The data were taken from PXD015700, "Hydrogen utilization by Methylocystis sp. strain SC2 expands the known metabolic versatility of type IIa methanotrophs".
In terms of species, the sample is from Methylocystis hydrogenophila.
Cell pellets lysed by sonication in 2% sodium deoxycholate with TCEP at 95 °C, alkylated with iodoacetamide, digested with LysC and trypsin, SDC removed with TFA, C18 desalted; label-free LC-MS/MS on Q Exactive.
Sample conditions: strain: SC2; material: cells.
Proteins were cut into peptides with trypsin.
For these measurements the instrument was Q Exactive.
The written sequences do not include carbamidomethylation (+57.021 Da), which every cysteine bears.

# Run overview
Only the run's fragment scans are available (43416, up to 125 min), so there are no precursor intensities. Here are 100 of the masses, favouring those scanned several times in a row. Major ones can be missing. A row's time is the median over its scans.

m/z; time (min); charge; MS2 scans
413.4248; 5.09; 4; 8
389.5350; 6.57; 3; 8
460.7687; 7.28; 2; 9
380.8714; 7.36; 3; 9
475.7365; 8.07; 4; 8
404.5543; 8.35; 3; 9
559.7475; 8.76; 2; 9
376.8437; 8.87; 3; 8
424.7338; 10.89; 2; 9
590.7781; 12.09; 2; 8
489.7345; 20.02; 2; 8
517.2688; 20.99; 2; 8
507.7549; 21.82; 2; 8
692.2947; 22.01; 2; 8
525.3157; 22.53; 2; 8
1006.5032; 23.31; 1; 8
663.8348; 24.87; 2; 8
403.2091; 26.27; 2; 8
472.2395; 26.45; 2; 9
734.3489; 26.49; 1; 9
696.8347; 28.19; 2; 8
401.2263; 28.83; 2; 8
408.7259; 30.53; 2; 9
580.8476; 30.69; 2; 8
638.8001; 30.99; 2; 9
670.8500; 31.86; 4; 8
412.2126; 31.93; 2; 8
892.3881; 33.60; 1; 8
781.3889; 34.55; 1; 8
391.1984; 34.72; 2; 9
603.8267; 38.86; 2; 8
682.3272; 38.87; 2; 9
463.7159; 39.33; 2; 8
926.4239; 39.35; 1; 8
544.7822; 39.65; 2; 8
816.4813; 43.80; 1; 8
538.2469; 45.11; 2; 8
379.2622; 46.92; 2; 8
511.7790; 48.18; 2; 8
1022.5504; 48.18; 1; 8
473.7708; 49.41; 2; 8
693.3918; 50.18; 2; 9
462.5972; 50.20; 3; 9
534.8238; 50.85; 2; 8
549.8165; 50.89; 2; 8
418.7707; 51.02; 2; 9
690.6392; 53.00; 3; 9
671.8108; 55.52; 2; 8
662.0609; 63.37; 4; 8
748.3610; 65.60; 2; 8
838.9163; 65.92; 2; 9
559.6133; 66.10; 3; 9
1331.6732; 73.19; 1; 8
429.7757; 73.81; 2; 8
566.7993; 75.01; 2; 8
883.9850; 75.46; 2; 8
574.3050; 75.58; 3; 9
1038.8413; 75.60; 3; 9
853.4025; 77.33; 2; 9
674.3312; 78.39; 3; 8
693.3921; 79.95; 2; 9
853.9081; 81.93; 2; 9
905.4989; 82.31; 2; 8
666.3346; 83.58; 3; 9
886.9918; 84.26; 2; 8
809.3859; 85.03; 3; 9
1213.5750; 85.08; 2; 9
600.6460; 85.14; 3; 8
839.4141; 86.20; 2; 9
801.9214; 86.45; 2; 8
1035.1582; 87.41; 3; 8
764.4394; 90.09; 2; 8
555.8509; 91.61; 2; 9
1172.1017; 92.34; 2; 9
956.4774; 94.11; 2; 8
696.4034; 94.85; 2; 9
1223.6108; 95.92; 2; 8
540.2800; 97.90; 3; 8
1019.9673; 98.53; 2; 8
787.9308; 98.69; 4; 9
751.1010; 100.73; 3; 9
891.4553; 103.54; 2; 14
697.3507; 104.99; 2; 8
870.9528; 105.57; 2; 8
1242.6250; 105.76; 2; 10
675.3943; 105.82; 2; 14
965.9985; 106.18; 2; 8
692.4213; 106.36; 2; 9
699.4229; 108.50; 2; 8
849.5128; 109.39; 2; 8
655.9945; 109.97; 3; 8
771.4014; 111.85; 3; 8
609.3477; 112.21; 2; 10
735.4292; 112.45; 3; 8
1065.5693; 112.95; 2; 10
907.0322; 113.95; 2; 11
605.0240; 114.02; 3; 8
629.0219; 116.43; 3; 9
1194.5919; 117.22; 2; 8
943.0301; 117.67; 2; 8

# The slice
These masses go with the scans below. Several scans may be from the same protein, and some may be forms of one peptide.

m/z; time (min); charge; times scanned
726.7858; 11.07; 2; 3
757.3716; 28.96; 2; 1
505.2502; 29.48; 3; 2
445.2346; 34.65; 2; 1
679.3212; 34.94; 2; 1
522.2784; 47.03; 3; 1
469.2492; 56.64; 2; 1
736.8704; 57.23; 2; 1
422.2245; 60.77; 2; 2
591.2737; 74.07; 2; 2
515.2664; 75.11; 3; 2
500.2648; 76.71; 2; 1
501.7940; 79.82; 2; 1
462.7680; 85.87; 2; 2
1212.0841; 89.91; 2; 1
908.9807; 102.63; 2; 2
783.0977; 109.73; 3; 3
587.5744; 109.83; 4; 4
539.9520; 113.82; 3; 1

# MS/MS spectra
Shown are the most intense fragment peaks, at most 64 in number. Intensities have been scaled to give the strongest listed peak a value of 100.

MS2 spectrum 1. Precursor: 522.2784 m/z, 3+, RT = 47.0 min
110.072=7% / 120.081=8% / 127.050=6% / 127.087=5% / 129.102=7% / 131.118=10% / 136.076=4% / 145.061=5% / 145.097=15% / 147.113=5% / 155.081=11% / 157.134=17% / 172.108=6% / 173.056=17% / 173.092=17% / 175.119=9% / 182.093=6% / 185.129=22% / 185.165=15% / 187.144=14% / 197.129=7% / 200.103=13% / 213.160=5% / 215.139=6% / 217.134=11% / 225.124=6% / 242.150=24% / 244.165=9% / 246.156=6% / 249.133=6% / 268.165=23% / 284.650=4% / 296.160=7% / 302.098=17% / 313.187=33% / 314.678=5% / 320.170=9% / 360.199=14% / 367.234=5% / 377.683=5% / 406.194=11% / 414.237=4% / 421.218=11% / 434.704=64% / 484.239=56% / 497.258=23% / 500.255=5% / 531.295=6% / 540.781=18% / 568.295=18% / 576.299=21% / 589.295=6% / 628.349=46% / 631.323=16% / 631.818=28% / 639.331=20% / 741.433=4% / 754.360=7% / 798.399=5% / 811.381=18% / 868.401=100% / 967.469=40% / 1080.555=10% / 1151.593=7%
Potential peptides: {"ATIQALVGGDAAHNAR": "confident"}
Protein: Anthranilate phosphoribosyltransferase (trpD, A0A3G8M4G3, Methylocystis rosea)
Ion assignments: y(1) = 175.119, y(2) = 246.156, y(3) = 360.199, y(4) = 497.258, y(4)++ = 249.133, y(5) = 568.295, y(5)++ = 284.650, y(6) = 639.331, y(6)++ = 320.170, y(7) = 754.360, y(7)++ = 377.683, y(8) = 811.381, y(8)++ = 406.194, y(9) = 868.401, y(9)++ = 434.704, y(10) = 967.469, y(10)++ = 484.239, y(11) = 1080.555, y(11)++ = 540.781, y(12) = 1151.593, y(12)++ = 576.299, b(2) = 173.092, b(4) = 414.237, y(13)-H2O++ = 631.323, y(13)-NH3++ = 631.818, b(2)-H2O = 155.081, b(3)-H2O = 268.165, a(2) = 145.097, internal GD-CO = 145.061, internal AL-CO = 157.134, internal QA-CO = 172.108, internal GD = 173.056, internal AL = 185.129, internal LV-CO = 185.165, internal TI-CO = 187.144, internal TI-H2O = 197.129, internal QA = 200.103, internal LV = 213.160, internal TI = 215.139, internal IQ = 242.150, internal IQA = 313.187, immonium H = 110.072

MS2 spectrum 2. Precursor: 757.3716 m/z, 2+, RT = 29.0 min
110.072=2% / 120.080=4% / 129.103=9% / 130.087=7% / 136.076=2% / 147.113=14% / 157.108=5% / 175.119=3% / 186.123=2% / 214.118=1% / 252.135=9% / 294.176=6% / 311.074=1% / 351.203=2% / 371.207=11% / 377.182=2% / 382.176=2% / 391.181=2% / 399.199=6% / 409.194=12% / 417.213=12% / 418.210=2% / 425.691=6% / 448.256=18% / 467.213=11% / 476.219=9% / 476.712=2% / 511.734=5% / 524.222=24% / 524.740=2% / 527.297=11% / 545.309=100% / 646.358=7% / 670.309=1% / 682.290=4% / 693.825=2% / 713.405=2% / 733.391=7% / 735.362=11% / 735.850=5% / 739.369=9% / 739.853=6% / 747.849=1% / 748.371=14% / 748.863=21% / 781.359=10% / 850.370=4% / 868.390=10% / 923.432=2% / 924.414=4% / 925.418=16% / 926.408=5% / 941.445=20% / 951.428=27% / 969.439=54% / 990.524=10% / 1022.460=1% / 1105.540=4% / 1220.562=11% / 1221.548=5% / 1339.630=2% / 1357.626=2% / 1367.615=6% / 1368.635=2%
Potential peptides: {"RHDDASVSTPPGFK": "confident"}
Protein: 3-methylmercaptopropionyl-CoA dehydrogenase (EHO51_10630, A0A3G8M7I9, Methylocystis rosea)
Ion assignments: y(1) = 147.113, y(3) = 351.203, y(4) = 448.256, y(5) = 545.309, y(6) = 646.358, y(7) = 733.391, y(10) = 990.524, y(13) = 1357.626, b(3) = 409.194, b(4) = 524.222, b(6) = 682.290, b(7) = 781.359, b(7)++ = 391.181, b(8) = 868.390, b(9) = 969.439, b(12) = 1220.562, y(1)-H2O = 129.103, y(1)-NH3 = 130.087, y(13)-H2O = 1339.630, b(7)-H2O++ = 382.176, b(8)-H2O = 850.370, b(8)-H2O++ = 425.691, b(9)-H2O = 951.428, b(9)-H2O++ = 476.219, b(9)-NH3++ = 476.712, b(10)-H2O++ = 524.740, a(9) = 941.445, precursor-H2O++ = 748.371, precursor-NH3++ = 748.863, internal PPG = 252.135, immonium H = 110.072, immonium F = 120.080

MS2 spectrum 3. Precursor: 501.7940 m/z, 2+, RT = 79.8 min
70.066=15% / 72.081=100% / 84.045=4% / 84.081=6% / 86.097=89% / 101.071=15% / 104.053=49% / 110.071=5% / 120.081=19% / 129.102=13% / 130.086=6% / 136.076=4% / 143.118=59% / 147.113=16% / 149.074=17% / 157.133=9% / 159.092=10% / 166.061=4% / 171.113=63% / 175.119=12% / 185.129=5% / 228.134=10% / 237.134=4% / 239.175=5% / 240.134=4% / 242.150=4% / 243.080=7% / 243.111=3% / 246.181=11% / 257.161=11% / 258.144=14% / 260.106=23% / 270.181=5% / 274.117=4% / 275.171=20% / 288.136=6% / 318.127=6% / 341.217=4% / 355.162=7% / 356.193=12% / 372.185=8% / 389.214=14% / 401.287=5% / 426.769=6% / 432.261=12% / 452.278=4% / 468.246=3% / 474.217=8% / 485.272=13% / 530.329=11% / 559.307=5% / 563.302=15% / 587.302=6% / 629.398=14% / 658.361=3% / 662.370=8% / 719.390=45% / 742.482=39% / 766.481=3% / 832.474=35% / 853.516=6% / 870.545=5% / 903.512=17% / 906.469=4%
Potential peptides: {"VALGVMWVK": "confident"}
Protein: 3-methylmercaptopropionyl-CoA dehydrogenase (EHO51_10630, A0A3G8M7I9, Methylocystis rosea)
Ion assignments: y(1) = 147.113, y(2) = 246.181, y(3) = 432.261, y(4) = 563.302, y(5) = 662.370, y(6) = 719.390, y(7) = 832.474, y(8) = 903.512, b(2) = 171.113, b(4) = 341.217, y(1)-H2O = 129.102, y(1)-NH3 = 130.086, a(2) = 143.118, internal AL-CO = 157.133, internal AL = 185.129, internal ALG = 242.150, internal LGV = 270.181, internal GVM = 288.136, internal MW = 318.127, internal GVMW = 474.217, immonium V = 72.081, immonium K-NH3 = 84.081, immonium L/I = 86.097, immonium M = 104.053, immonium W = 159.092
Probable second peptide in the scan: MQLVELIR [z=2] - y(1) = 175.119, b(2) = 260.106, y(3) = 401.287, y(4) = 530.329, y(5) = 629.398, y(6) = 742.482, y(7) = 870.545

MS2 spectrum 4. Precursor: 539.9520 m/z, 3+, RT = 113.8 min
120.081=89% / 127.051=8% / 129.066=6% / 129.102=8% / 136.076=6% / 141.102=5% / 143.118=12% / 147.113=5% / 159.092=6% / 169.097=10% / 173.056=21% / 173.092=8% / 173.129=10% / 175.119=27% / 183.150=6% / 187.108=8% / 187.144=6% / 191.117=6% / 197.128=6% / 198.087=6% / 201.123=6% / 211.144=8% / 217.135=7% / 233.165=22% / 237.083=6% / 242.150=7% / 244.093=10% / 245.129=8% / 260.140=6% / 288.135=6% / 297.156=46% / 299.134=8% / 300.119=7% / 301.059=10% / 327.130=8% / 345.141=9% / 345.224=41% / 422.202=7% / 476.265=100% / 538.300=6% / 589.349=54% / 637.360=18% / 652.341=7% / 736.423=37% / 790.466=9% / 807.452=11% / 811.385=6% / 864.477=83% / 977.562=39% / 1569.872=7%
Potential peptides: {"GDATPAQLGAFLMGLR": "confident"}
Protein: Anthranilate phosphoribosyltransferase (trpD, A0A3G8M4G3, Methylocystis rosea)
Ion assignments: y(1) = 175.119, y(3) = 345.224, y(4) = 476.265, y(5) = 589.349, y(6) = 736.423, y(7) = 807.452, y(8) = 864.477, y(9) = 977.562, y(12)++ = 637.360, b(2) = 173.056, b(3) = 244.093, b(4) = 345.141, b(4)-H2O = 327.130, internal GA = 129.066, internal PA-CO = 141.102, internal PA = 169.097, internal AT = 173.092, internal QL = 242.150, internal PAQ = 297.156, internal PAQLGA = 538.300, immonium F = 120.081

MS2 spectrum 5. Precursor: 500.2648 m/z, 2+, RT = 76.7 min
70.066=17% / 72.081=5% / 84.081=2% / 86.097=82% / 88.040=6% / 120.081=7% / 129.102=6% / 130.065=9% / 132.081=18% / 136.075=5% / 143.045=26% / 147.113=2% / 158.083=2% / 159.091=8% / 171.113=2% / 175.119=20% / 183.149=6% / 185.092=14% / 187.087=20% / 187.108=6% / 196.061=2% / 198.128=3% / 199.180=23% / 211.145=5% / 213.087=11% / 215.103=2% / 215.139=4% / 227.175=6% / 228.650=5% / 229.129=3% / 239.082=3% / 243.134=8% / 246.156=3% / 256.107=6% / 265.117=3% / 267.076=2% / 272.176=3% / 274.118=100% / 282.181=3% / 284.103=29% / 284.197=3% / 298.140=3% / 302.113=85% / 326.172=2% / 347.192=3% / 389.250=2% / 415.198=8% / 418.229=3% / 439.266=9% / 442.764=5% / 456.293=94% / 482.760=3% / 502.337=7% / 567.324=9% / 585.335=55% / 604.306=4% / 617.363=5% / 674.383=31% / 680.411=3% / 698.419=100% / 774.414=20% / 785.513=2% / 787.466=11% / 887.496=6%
Potential peptides: {"DWLEPLAR": "confident"}
Protein: Anthranilate phosphoribosyltransferase (trpD, A0A3G8M4G3, Methylocystis rosea)
Ion assignments: y(1) = 175.119, y(2) = 246.156, y(4) = 456.293, y(4)++ = 228.650, y(5) = 585.335, y(6) = 698.419, b(2) = 302.113, b(3) = 415.198, y(2)-NH3 = 229.129, y(4)-NH3 = 439.266, y(5)-H2O = 567.324, y(6)-H2O = 680.411, b(2)-H2O = 284.103, a(1) = 88.040, a(2) = 274.118, internal PL-CO = 183.149, internal PL = 211.145, internal LE-CO = 215.139, internal LE = 243.134, internal PLA = 282.181, immonium P = 70.066, immonium L/I = 86.097, immonium W = 159.091
Probable second peptide in the scan: LLGLWAAEK [z=2] - y(1) = 147.113, b(2) = 227.175, b(3) = 284.197, y(3) = 347.192, y(4) = 418.229, y(5) = 604.306, y(7) = 774.414, y(8) = 887.496

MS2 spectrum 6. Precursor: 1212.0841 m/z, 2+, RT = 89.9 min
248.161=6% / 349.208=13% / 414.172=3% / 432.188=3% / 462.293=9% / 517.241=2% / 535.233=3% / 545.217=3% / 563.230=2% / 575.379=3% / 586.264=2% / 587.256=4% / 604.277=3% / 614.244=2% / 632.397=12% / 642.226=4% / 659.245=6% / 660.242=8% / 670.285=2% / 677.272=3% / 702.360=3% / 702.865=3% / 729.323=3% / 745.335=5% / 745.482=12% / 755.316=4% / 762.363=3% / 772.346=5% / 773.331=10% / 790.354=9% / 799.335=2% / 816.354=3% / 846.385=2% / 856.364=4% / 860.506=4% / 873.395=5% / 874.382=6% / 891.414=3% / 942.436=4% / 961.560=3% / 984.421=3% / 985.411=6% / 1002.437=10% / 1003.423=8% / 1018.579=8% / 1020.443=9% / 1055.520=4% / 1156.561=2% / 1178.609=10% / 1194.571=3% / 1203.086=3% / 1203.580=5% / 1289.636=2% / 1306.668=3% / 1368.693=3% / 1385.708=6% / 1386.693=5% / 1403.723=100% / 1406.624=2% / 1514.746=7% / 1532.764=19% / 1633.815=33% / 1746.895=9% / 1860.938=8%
Potential peptides: {"WSGTMNLTEPQCGTDLGLLTTK": "confident"}
Protein: 3-methylmercaptopropionyl-CoA dehydrogenase (EHO51_10630, A0A3G8M7I9, Methylocystis rosea)
Ion assignments: y(2) = 248.161, y(3) = 349.208, y(4) = 462.293, y(5) = 575.379, y(6) = 632.397, y(7) = 745.482, y(8) = 860.506, y(9) = 961.560, y(10) = 1018.579, y(11) = 1178.609, y(12) = 1306.668, y(13) = 1403.723, y(13)++ = 702.360, y(14) = 1532.764, y(15) = 1633.815, y(16) = 1746.895, y(17) = 1860.938, b(4) = 432.188, b(5) = 563.230, b(6) = 677.272, b(7) = 790.354, b(9) = 1020.443, y(12)-NH3 = 1289.636, y(13)-H2O = 1385.708, y(13)-NH3 = 1386.693, y(14)-H2O = 1514.746, b(5)-H2O = 545.217, b(6)-NH3 = 660.242, b(7)-H2O = 772.346, b(7)-NH3 = 773.331, b(8)-H2O = 873.395, b(8)-NH3 = 874.382, b(9)-H2O = 1002.437, b(9)-NH3 = 1003.423, a(5) = 535.233, a(7) = 762.363, precursor-H2O++ = 1203.086, precursor-NH3++ = 1203.580, internal PQCGTD = 659.245, y(13)++ isotope = 702.865

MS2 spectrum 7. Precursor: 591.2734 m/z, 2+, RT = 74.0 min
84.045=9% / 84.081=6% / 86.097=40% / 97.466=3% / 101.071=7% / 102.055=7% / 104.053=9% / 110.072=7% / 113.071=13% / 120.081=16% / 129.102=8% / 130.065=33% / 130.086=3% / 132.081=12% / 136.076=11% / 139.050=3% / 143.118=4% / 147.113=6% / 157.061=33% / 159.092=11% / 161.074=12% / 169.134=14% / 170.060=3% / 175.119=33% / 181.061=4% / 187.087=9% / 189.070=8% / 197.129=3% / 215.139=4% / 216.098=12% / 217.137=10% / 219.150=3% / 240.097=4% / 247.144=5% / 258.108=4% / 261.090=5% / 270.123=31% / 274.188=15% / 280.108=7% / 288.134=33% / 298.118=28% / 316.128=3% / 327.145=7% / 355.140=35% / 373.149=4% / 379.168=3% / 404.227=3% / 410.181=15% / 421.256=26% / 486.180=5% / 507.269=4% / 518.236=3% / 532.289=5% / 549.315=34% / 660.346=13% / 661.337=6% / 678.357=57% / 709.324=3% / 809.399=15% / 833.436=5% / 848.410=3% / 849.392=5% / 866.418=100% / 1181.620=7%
Potential peptides: {"EWGMEQFVR": "confident"}
Protein: 3-methylmercaptopropionyl-CoA dehydrogenase (EHO51_10630, A0A3G8M7I9, Methylocystis rosea)
Ion assignments: y(1) = 175.119, y(2) = 274.188, y(3) = 421.256, y(4) = 549.315, y(5) = 678.357, y(6) = 809.399, y(7) = 866.418, b(2) = 316.128, b(3) = 373.149, y(3)-NH3 = 404.227, y(4)-NH3 = 532.289, y(5)-H2O = 660.346, y(7)-H2O = 848.410, y(7)-NH3 = 849.392, y(8)-NH3++ = 518.236, b(2)-H2O = 298.118, b(3)-H2O = 355.140, b(4)-H2O = 486.180, a(1) = 102.055, a(2) = 288.134, internal GM-CO = 161.074, internal GM = 189.070, internal FV-CO = 219.150, internal EQ-H2O = 240.097, internal FV = 247.144, internal EQ = 258.108, internal ME = 261.090, immonium E-H2O = 84.045, immonium Q = 101.071, immonium M = 104.053, immonium F = 120.081, immonium W = 159.092

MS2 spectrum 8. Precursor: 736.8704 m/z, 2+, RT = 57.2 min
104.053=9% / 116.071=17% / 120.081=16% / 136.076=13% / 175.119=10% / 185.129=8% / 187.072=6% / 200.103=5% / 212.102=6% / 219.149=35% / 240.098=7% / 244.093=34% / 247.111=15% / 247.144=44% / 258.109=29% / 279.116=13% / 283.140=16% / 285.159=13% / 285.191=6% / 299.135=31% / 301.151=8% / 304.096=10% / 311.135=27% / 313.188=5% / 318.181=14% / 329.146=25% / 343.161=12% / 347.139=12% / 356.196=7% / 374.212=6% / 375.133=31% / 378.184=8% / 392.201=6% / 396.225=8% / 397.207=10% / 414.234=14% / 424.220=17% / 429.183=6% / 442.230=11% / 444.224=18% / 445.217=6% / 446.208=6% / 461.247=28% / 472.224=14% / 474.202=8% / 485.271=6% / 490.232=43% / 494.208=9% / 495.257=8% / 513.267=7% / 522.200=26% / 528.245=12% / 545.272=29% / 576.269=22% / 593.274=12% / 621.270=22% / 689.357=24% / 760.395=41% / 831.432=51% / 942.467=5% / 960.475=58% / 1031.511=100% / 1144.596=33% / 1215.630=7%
Potential peptides: {"EGAALAEAAIDSGAAR": "confident"}
Protein: Anthranilate phosphoribosyltransferase (trpD, A0A3G8M4G3, Methylocystis rosea)
Ion assignments: y(1) = 175.119, y(4) = 374.212, y(5) = 461.247, y(6) = 576.269, y(7) = 689.357, y(8) = 760.395, y(9) = 831.432, y(10) = 960.475, y(11) = 1031.511, y(12) = 1144.596, y(13) = 1215.630, b(2) = 187.072, b(3) = 258.109, b(4) = 329.146, b(5) = 442.230, b(6) = 513.267, y(5)-NH3 = 444.224, y(10)-H2O = 942.467, y(10)-NH3++ = 472.224, b(3)-H2O = 240.098, b(4)-H2O = 311.135, b(5)-H2O = 424.220, b(6)-H2O = 495.257, a(4) = 301.151, a(5) = 414.234, a(6) = 485.271, internal AL = 185.129, internal GAA = 200.103, internal GAAL = 313.188, internal AEAA = 343.161

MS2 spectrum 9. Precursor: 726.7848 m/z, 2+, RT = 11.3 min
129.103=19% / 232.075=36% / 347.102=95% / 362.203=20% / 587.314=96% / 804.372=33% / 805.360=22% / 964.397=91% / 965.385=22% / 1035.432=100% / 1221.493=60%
Potential peptides: {"ACDAACGCPQNTK": "confident"}
Protein: Uncharacterized protein (EHO51_14780, A0A3G8M7M2, Methylocystis rosea)
Ion assignments: y(3) = 362.203, y(5) = 587.314, y(7) = 804.372, y(8) = 964.397, y(9) = 1035.432, y(11) = 1221.493, b(2) = 232.075, b(3) = 347.102, y(1)-H2O = 129.103

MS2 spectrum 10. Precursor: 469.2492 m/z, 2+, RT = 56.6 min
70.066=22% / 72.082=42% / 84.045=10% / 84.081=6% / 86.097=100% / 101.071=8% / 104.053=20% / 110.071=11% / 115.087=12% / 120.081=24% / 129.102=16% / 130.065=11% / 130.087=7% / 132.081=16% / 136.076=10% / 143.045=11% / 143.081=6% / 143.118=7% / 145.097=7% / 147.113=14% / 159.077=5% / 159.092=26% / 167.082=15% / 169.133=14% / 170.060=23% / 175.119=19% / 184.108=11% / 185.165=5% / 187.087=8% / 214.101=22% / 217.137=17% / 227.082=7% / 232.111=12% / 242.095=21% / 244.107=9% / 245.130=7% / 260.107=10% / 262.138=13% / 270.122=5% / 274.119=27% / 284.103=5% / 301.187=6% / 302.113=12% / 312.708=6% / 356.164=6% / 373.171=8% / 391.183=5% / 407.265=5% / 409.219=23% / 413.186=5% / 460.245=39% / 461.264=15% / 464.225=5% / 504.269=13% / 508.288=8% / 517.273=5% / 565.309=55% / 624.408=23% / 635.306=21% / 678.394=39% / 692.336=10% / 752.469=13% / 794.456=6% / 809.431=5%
Potential peptides: {"QMIGVFSR": "confident"}
Protein: Anthranilate phosphoribosyltransferase (trpD, A0A3G8M4G3, Methylocystis rosea)
Ion assignments: y(1) = 175.119, y(3) = 409.219, y(4) = 508.288, y(5) = 565.309, y(6) = 678.394, y(7) = 809.431, b(2) = 260.107, b(2)-H2O = 242.095, b(3)-NH3 = 356.164, b(4)-NH3 = 413.186, a(1) = 101.071, a(2) = 232.111, precursor-H2O++ = 460.245, internal MI-CO = 217.137, internal MI = 245.130, immonium V = 72.082, immonium Q-NH3 = 84.045, immonium L/I = 86.097, immonium M = 104.053, immonium F = 120.081

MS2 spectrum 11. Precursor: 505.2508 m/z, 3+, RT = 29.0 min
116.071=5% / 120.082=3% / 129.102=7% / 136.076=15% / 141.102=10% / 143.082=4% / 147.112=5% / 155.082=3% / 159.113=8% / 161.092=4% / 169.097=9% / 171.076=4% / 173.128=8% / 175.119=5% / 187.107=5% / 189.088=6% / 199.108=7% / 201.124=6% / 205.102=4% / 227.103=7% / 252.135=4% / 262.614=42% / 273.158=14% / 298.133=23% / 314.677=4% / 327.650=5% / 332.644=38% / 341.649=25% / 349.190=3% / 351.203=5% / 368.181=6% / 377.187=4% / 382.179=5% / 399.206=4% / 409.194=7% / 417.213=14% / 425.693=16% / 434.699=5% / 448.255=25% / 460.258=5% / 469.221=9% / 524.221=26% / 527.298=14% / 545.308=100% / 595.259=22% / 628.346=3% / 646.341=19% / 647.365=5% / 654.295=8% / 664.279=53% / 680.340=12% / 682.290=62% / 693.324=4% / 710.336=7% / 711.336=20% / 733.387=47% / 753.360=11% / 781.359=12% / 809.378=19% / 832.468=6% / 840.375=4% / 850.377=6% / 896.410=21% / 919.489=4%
The same neutral mass as scan 2, in a different charge state and at about the same time. Shared peaks include that scan's b(4), b(6), b(7), y(1), y(3), y(4), y(5) and y(7).
Potential peptides: {"RHDDASVSTPPGFK": "confident"}
Protein: 3-methylmercaptopropionyl-CoA dehydrogenase (EHO51_10630, A0A3G8M7I9, Methylocystis rosea)
Ion assignments: y(1) = 147.112, y(3) = 351.203, y(4) = 448.255, y(5) = 545.308, y(5)++ = 273.158, y(7) = 733.387, y(9) = 919.489, b(3) = 409.194, b(3)++ = 205.102, b(4) = 524.221, b(4)++ = 262.614, b(5) = 595.259, b(5)++ = 298.133, b(6) = 682.290, b(6)++ = 341.649, b(7) = 781.359, b(8)++ = 434.699, y(1)-H2O = 129.102, y(6)-H2O = 628.346, y(6)-H2O++ = 314.677, b(6)-H2O = 664.279, b(6)-H2O++ = 332.644, b(7)-H2O++ = 382.179, b(8)-H2O = 850.377, b(8)-H2O++ = 425.693, a(6) = 654.295, a(7) = 753.360, internal PG = 155.082, internal SV-CO = 159.113, internal ST-CO = 161.092, internal SV-H2O = 169.097, internal ST-H2O = 171.076, internal SV = 187.107, internal ST = 189.088, internal TP = 199.108, internal PPG = 252.135, immonium F = 120.082

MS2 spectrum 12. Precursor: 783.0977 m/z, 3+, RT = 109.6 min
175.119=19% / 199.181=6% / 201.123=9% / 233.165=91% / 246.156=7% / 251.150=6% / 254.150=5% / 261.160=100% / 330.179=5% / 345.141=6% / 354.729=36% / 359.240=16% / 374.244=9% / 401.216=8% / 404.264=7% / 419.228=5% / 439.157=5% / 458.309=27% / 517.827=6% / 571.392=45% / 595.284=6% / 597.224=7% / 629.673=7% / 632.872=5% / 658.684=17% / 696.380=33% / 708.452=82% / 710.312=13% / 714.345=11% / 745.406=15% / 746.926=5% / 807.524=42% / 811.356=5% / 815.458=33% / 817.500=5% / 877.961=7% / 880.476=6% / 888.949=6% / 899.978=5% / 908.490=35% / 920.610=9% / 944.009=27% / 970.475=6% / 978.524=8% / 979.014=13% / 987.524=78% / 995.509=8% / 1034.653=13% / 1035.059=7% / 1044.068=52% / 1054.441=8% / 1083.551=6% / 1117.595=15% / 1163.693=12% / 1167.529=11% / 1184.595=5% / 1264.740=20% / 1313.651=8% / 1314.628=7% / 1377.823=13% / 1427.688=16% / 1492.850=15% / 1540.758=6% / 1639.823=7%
Potential peptides: {"IFISAGEHDLTENIVHLVLAR": "confident"}
Protein: 3-methylmercaptopropionyl-CoA dehydrogenase (EHO51_10630, A0A3G8M7I9, Methylocystis rosea)
Ion assignments: y(1) = 175.119, y(2) = 246.156, y(3) = 359.240, y(4) = 458.309, y(5) = 571.392, y(6) = 708.452, y(6)++ = 354.729, y(7) = 807.524, y(7)++ = 404.264, y(8) = 920.610, y(9) = 1034.653, y(9)++ = 517.827, y(10) = 1163.693, y(11) = 1264.740, y(11)++ = 632.872, y(12) = 1377.823, y(13) = 1492.850, y(13)++ = 746.926, y(14)++ = 815.458, y(16)++ = 908.490, y(17)++ = 944.009, y(18)++ = 987.524, y(18)+++ = 658.684, y(19)++ = 1044.068, y(19)+++ = 696.380, y(20)++ = 1117.595, y(20)+++ = 745.406, b(2) = 261.160, b(3) = 374.244, b(10) = 1083.551, b(11) = 1184.595, b(13) = 1427.688, b(13)++ = 714.345, b(14) = 1540.758, b(15) = 1639.823, b(16)++ = 888.949, y(16)-NH3++ = 899.978, y(18)-H2O++ = 978.524, y(18)-NH3++ = 979.014, y(19)-H2O++ = 1035.059, a(2) = 233.165, internal IS = 201.123, internal HL = 251.150, internal TEN = 345.141, internal FISA = 419.228, internal GEHD = 439.157

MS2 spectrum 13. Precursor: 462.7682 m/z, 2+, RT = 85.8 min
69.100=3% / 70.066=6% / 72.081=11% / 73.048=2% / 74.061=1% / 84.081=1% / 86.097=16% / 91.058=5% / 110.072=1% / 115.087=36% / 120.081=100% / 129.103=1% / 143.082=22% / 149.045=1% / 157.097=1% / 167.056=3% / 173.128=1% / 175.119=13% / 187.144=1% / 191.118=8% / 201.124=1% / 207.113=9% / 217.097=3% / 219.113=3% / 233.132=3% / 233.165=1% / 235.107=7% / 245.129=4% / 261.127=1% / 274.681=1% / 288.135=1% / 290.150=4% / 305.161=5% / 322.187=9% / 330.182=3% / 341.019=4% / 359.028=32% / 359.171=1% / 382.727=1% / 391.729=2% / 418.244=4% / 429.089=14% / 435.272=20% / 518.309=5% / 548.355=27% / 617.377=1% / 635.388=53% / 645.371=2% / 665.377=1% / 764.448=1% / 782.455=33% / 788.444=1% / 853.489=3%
Potential peptides: {"AAFSLIFR": "confident"}
Protein: Anthranilate phosphoribosyltransferase (trpD, A0A3G8M4G3, Methylocystis rosea)
Ion assignments: y(1) = 175.119, y(2) = 322.187, y(3) = 435.272, y(4) = 548.355, y(4)++ = 274.681, y(5) = 635.388, y(6) = 782.455, y(6)++ = 391.729, y(7) = 853.489, b(2) = 143.082, b(3) = 290.150, y(2)-NH3 = 305.161, y(3)-NH3 = 418.244, y(5)-H2O = 617.377, y(6)-H2O = 764.448, y(6)-H2O++ = 382.727, b(4)-H2O = 359.171, a(2) = 115.087, internal SL-CO = 173.128, internal AF-CO = 191.118, internal SL = 201.124, internal FS-CO = 207.113, internal FS-H2O = 217.097, internal AF = 219.113, internal FS = 235.107, immonium L/I = 86.097, immonium F = 120.081

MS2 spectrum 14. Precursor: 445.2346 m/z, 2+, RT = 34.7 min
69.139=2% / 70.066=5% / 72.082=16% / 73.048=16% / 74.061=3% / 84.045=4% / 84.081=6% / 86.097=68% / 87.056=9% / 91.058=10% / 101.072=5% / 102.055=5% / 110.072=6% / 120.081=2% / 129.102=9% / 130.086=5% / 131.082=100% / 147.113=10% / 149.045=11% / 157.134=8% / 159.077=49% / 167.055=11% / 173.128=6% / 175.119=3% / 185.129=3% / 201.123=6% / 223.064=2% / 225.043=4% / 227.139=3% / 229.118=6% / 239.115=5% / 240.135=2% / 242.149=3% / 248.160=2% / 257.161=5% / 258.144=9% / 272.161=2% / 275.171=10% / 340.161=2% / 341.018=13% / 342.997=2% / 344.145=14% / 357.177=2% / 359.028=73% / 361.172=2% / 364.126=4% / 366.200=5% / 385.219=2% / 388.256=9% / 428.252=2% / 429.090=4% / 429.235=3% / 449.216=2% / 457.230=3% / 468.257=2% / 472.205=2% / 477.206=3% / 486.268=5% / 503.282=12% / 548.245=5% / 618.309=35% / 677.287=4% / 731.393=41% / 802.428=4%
Potential peptides: {"SALDDLQK": "confident"}
Protein: 3-methylmercaptopropionyl-CoA dehydrogenase (EHO51_10630, A0A3G8M7I9, Methylocystis rosea)
Ion assignments: y(1) = 147.113, y(2) = 275.171, y(3) = 388.256, y(4) = 503.282, y(5) = 618.309, y(6) = 731.393, y(6)++ = 366.200, y(7) = 802.428, b(2) = 159.077, b(3) = 272.161, y(1)-H2O = 129.102, y(1)-NH3 = 130.086, y(2)-H2O = 257.161, y(2)-NH3 = 258.144, a(2) = 131.082, internal AL-CO = 157.134, internal AL = 185.129, internal LD-CO = 201.123, internal LD = 229.118, internal LQ = 242.149, internal LDD = 344.145, internal DLQ = 357.177, internal LDDL = 457.230, internal DDLQ = 472.205, immonium Q-NH3 = 84.045, immonium K-NH3 = 84.081, immonium L/I = 86.097, immonium Q = 101.072

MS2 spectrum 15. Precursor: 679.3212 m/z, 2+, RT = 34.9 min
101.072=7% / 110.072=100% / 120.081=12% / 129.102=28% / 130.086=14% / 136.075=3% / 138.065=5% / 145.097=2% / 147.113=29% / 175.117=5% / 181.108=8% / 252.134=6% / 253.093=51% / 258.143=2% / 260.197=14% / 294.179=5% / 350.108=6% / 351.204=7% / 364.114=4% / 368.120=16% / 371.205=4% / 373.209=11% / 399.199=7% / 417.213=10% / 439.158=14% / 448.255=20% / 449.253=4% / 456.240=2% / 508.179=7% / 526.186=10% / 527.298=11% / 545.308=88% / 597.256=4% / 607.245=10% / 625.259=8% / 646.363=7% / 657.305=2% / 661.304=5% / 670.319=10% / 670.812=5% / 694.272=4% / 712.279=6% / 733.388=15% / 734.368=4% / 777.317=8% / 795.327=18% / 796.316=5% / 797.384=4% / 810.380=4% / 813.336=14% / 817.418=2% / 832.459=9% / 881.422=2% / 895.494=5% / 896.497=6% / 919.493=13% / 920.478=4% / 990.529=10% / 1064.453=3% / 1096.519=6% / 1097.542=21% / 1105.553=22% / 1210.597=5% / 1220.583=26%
Compared with scan 2, this peptide measures about 156.10 Da lighter. Shared peaks include that scan's y(1), y(3), y(4), y(5), y(6), y(7) and y(10). Moved by the same mass: that scan's b(3) to 253.093 (b(2) here), b(4) to 368.120 (b(3) here), b(6) to 526.186 (b(5) here), b(7) to 625.259 (b(6) here), b(8) to 712.279 (b(7) here).
Potential peptides: {"HDDASVSTPPGFK": "confident"}
Protein: 3-methylmercaptopropionyl-CoA dehydrogenase (EHO51_10630, A0A3G8M7I9, Methylocystis rosea)
Ion assignments: y(1) = 147.113, y(2) = 294.179, y(3) = 351.204, y(4) = 448.255, y(5) = 545.308, y(6) = 646.363, y(7) = 733.388, y(8) = 832.459, y(9) = 919.493, y(10) = 990.529, y(11) = 1105.553, y(12) = 1220.583, b(2) = 253.093, b(3) = 368.120, b(4) = 439.158, b(5) = 526.186, b(6) = 625.259, b(7) = 712.279, b(8) = 813.336, b(11) = 1064.453, y(1)-H2O = 129.102, y(1)-NH3 = 130.086, b(3)-H2O = 350.108, b(5)-H2O = 508.179, b(6)-H2O = 607.245, b(7)-H2O = 694.272, b(8)-H2O = 795.327, b(12)-H2O++ = 597.256, precursor-H2O++ = 670.319, precursor-NH3++ = 670.812, internal PPG = 252.134, internal ASV = 258.143, immonium H = 110.072, immonium F = 120.081

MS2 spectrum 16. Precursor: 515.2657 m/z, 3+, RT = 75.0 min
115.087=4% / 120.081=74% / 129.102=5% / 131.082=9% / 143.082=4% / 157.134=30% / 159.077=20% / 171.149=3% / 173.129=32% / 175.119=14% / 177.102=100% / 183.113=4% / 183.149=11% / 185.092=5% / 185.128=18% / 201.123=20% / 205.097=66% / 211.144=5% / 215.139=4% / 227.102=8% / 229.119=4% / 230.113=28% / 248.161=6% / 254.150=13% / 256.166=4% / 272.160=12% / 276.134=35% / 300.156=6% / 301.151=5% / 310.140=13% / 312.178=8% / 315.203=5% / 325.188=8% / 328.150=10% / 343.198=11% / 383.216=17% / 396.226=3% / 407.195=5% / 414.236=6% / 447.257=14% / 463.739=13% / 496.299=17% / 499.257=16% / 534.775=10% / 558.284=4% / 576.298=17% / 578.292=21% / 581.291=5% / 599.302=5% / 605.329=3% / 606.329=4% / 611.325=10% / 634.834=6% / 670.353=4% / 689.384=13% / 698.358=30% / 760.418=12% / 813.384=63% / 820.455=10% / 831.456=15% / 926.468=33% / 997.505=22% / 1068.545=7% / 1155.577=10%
Potential peptides: {"GFALSAALDSDIAHR": "confident"}
Protein: 3-methylmercaptopropionyl-CoA dehydrogenase (EHO51_10630, A0A3G8M7I9, Methylocystis rosea)
Ion assignments: y(1) = 175.119, y(2) = 312.178, y(3) = 383.216, y(4) = 496.299, y(5) = 611.325, y(6) = 698.358, y(7) = 813.384, y(7)++ = 407.195, y(8) = 926.468, y(8)++ = 463.739, y(9) = 997.505, y(9)++ = 499.257, y(10) = 1068.545, y(10)++ = 534.775, y(11) = 1155.577, y(11)++ = 578.292, y(12)++ = 634.834, y(13)++ = 670.353, b(2) = 205.097, b(3) = 276.134, a(2) = 177.102, internal AA-CO = 115.087, internal SA-CO = 131.082, internal AA = 143.082, internal AL-CO = 157.134, internal SA = 159.077, internal AL = 185.128, internal LD = 229.119, internal SAA = 230.113, internal AAL = 256.166, internal ALD = 300.156, internal ALSA = 343.198, immonium F = 120.081
Probable second peptide in the scan: SLAPETIAALEAQTK [z=3] - b(2) = 201.123, y(2) = 248.161, b(3) = 272.160, y(4) = 447.257, y(5) = 576.298, b(6) = 599.302, y(6) = 689.384, y(7) = 760.418, y(8) = 831.456

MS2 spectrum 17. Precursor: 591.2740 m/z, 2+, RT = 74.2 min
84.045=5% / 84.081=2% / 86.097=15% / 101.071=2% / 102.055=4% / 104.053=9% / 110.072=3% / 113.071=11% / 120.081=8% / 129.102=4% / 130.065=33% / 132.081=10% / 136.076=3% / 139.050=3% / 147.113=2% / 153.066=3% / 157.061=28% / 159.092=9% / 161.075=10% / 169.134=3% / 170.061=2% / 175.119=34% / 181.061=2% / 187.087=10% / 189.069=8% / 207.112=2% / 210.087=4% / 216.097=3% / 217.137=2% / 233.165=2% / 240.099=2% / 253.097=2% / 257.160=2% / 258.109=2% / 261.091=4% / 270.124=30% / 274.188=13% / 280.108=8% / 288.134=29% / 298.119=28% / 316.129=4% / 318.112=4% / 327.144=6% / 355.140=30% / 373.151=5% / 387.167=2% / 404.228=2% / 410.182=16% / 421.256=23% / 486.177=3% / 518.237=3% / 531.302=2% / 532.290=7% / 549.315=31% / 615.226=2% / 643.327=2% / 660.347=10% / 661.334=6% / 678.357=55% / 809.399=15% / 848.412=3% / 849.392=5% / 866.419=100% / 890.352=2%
Same precursor as scan 7 and at about the same time. Shared peaks include scan 7's b(3), y(1), y(2), y(3), y(4), y(5), y(6) and y(7).
Potential peptides: {"EWGMEQFVR": "confident"}
Protein: 3-methylmercaptopropionyl-CoA dehydrogenase (EHO51_10630, A0A3G8M7I9, Methylocystis rosea)
Ion assignments: y(1) = 175.119, y(2) = 274.188, y(3) = 421.256, y(4) = 549.315, y(5) = 678.357, y(6) = 809.399, y(7) = 866.419, b(2) = 316.129, b(3) = 373.151, y(2)-NH3 = 257.160, y(3)-NH3 = 404.228, y(4)-H2O = 531.302, y(4)-NH3 = 532.290, y(5)-H2O = 660.347, y(5)-NH3 = 661.334, y(7)-H2O = 848.412, y(7)-NH3 = 849.392, y(8)-NH3++ = 518.237, b(2)-H2O = 298.119, b(3)-H2O = 355.140, b(4)-H2O = 486.177, b(5)-H2O = 615.226, b(7)-H2O = 890.352, a(1) = 102.055, a(2) = 288.134, internal GM-CO = 161.075, internal GM = 189.069, internal EQ-H2O = 240.099, internal EQ = 258.109, internal ME = 261.091, internal GME = 318.112, immonium E-H2O = 84.045, immonium Q = 101.071, immonium M = 104.053, immonium F = 120.081, immonium W = 159.092

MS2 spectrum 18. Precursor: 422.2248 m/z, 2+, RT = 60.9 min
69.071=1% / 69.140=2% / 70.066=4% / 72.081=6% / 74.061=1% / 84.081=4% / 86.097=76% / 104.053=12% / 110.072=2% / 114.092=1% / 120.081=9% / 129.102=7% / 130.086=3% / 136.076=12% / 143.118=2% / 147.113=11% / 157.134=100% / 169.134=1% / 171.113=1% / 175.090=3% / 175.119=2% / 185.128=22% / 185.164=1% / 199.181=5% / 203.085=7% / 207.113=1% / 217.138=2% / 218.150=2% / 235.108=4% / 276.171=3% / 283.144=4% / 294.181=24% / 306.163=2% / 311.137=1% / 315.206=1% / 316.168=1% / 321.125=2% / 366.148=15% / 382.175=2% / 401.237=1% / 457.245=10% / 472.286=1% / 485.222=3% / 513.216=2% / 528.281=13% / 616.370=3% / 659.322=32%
Potential peptides: {"AIMAYFK": "confident"}
Protein: 3-methylmercaptopropionyl-CoA dehydrogenase (EHO51_10630, A0A3G8M7I9, Methylocystis rosea)
Ion assignments: y(1) = 147.113, y(2) = 294.181, y(3) = 457.245, y(4) = 528.281, y(5) = 659.322, b(2) = 185.128, b(3) = 316.168, y(1)-H2O = 129.102, y(1)-NH3 = 130.086, y(2)-H2O = 276.171, a(2) = 157.134, internal MA-CO = 175.090, internal MA = 203.085, internal AY-CO = 207.113, internal AY = 235.108, internal YF-CO = 283.144, internal YF = 311.137, internal MAY = 366.148, internal AYF = 382.175, internal MAYF = 513.216, immonium K-NH3 = 84.081, immonium L/I = 86.097, immonium M = 104.053, immonium F = 120.081, immonium Y = 136.076

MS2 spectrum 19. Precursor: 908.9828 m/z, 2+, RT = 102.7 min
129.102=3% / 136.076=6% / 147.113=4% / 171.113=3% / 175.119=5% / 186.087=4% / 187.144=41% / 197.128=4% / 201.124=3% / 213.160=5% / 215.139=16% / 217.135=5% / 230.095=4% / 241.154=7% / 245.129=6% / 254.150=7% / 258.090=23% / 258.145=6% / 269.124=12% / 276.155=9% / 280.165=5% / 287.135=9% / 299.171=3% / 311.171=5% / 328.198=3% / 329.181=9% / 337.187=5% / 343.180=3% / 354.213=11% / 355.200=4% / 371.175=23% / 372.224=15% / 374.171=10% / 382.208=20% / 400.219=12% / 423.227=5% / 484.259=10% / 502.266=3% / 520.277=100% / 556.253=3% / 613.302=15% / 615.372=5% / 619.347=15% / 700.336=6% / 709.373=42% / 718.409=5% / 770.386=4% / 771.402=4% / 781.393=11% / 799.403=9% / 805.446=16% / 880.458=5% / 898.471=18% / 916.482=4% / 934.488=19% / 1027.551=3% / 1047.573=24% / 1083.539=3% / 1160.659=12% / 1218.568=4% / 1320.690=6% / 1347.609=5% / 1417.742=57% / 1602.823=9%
Potential peptides: none found

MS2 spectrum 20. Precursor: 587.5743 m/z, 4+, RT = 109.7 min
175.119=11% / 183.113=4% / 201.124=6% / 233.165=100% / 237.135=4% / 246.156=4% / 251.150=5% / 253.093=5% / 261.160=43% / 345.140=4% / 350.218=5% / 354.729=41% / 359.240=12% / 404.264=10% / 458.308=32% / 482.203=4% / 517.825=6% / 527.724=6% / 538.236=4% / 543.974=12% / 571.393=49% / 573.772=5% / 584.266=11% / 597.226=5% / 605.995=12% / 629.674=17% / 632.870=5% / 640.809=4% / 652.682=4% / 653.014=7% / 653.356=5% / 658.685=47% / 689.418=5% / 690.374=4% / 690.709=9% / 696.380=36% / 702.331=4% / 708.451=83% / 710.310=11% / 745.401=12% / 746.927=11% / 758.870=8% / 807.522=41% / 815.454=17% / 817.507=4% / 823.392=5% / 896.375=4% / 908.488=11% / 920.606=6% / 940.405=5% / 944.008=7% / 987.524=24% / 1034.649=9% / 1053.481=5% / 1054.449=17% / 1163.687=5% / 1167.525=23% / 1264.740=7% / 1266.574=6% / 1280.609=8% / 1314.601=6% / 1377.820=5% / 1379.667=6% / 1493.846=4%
Same neutral mass as scan 12, at another charge and at about the same time. Recurring here: that scan's y(13)++, y(14)++, y(16)++, y(17)++, y(18)++, y(18)+++, y(19)+++ and y(20)+++.
Potential peptides: {"IFISAGEHDLTENIVHLVLAR": "confident"}
Protein: 3-methylmercaptopropionyl-CoA dehydrogenase (EHO51_10630, A0A3G8M7I9, Methylocystis rosea)
Ion assignments: y(1) = 175.119, y(2) = 246.156, y(3) = 359.240, y(4) = 458.308, y(5) = 571.393, y(6) = 708.451, y(6)++ = 354.729, y(7) = 807.522, y(7)++ = 404.264, y(8) = 920.606, y(9) = 1034.649, y(9)++ = 517.825, y(10) = 1163.687, y(11) = 1264.740, y(11)++ = 632.870, y(12) = 1377.820, y(12)++ = 689.418, y(13)++ = 746.927, y(14)++ = 815.454, y(14)+++ = 543.974, y(16)++ = 908.488, y(16)+++ = 605.995, y(17)++ = 944.008, y(17)+++ = 629.674, y(18)++ = 987.524, y(18)+++ = 658.685, y(19)+++ = 696.380, y(20)+++ = 745.401, b(2) = 261.160, a(2) = 233.165, internal IS-H2O = 183.113, internal IS = 201.124, internal VH = 237.135, internal HL = 251.150, internal HD = 253.093, internal TEN = 345.140, internal IVH = 350.218

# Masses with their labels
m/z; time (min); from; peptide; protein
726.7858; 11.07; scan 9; ACDAACGCPQNTK; Uncharacterized protein (A0A3G8M7M2)
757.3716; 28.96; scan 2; RHDDASVSTPPGFK; 3-methylmercaptopropionyl-CoA dehydrogenase (A0A3G8M7I9)
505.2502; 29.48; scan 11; RHDDASVSTPPGFK; 3-methylmercaptopropionyl-CoA dehydrogenase (A0A3G8M7I9)
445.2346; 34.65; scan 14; SALDDLQK; 3-methylmercaptopropionyl-CoA dehydrogenase (A0A3G8M7I9)
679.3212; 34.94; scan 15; HDDASVSTPPGFK; 3-methylmercaptopropionyl-CoA dehydrogenase (A0A3G8M7I9)
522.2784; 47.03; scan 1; ATIQALVGGDAAHNAR; trpD
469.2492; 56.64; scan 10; QMIGVFSR; trpD
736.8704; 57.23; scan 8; EGAALAEAAIDSGAAR; trpD
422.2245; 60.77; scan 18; AIMAYFK; 3-methylmercaptopropionyl-CoA dehydrogenase (A0A3G8M7I9)
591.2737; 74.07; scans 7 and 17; EWGMEQFVR; 3-methylmercaptopropionyl-CoA dehydrogenase (A0A3G8M7I9)
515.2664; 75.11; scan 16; GFALSAALDSDIAHR; 3-methylmercaptopropionyl-CoA dehydrogenase (A0A3G8M7I9)
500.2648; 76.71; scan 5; DWLEPLAR; trpD
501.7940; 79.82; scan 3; VALGVMWVK; 3-methylmercaptopropionyl-CoA dehydrogenase (A0A3G8M7I9)
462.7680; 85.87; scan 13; AAFSLIFR; trpD
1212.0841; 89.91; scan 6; WSGTMNLTEPQCGTDLGLLTTK; 3-methylmercaptopropionyl-CoA dehydrogenase (A0A3G8M7I9)
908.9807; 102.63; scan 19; unlabelled; -
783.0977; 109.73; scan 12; IFISAGEHDLTENIVHLVLAR; 3-methylmercaptopropionyl-CoA dehydrogenase (A0A3G8M7I9)
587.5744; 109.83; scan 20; IFISAGEHDLTENIVHLVLAR; 3-methylmercaptopropionyl-CoA dehydrogenase (A0A3G8M7I9)
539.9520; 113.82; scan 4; GDATPAQLGAFLMGLR; trpD

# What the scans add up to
- Scans 1, 4, 5, 8, 10 and 13: 6 peptides of Anthranilate phosphoribosyltransferase (trpD, A0A3G8M4G3, Methylocystis rosea). These scans cover residues 25-48, 192-207, 260-275 and 311-326 of its 340 residues.
- Scans 2, 3, 6, 7, 11, 12, 14, 15, 16, 17, 18 and 20: 9 peptides of 3-methylmercaptopropionyl-CoA dehydrogenase (EHO51_10630, A0A3G8M7I9, Methylocystis rosea). These scans cover residues 67-80, 159-180, 196-216, 362-376, 424-432, 463-469, 493-500 and 530-538 of its 597 residues.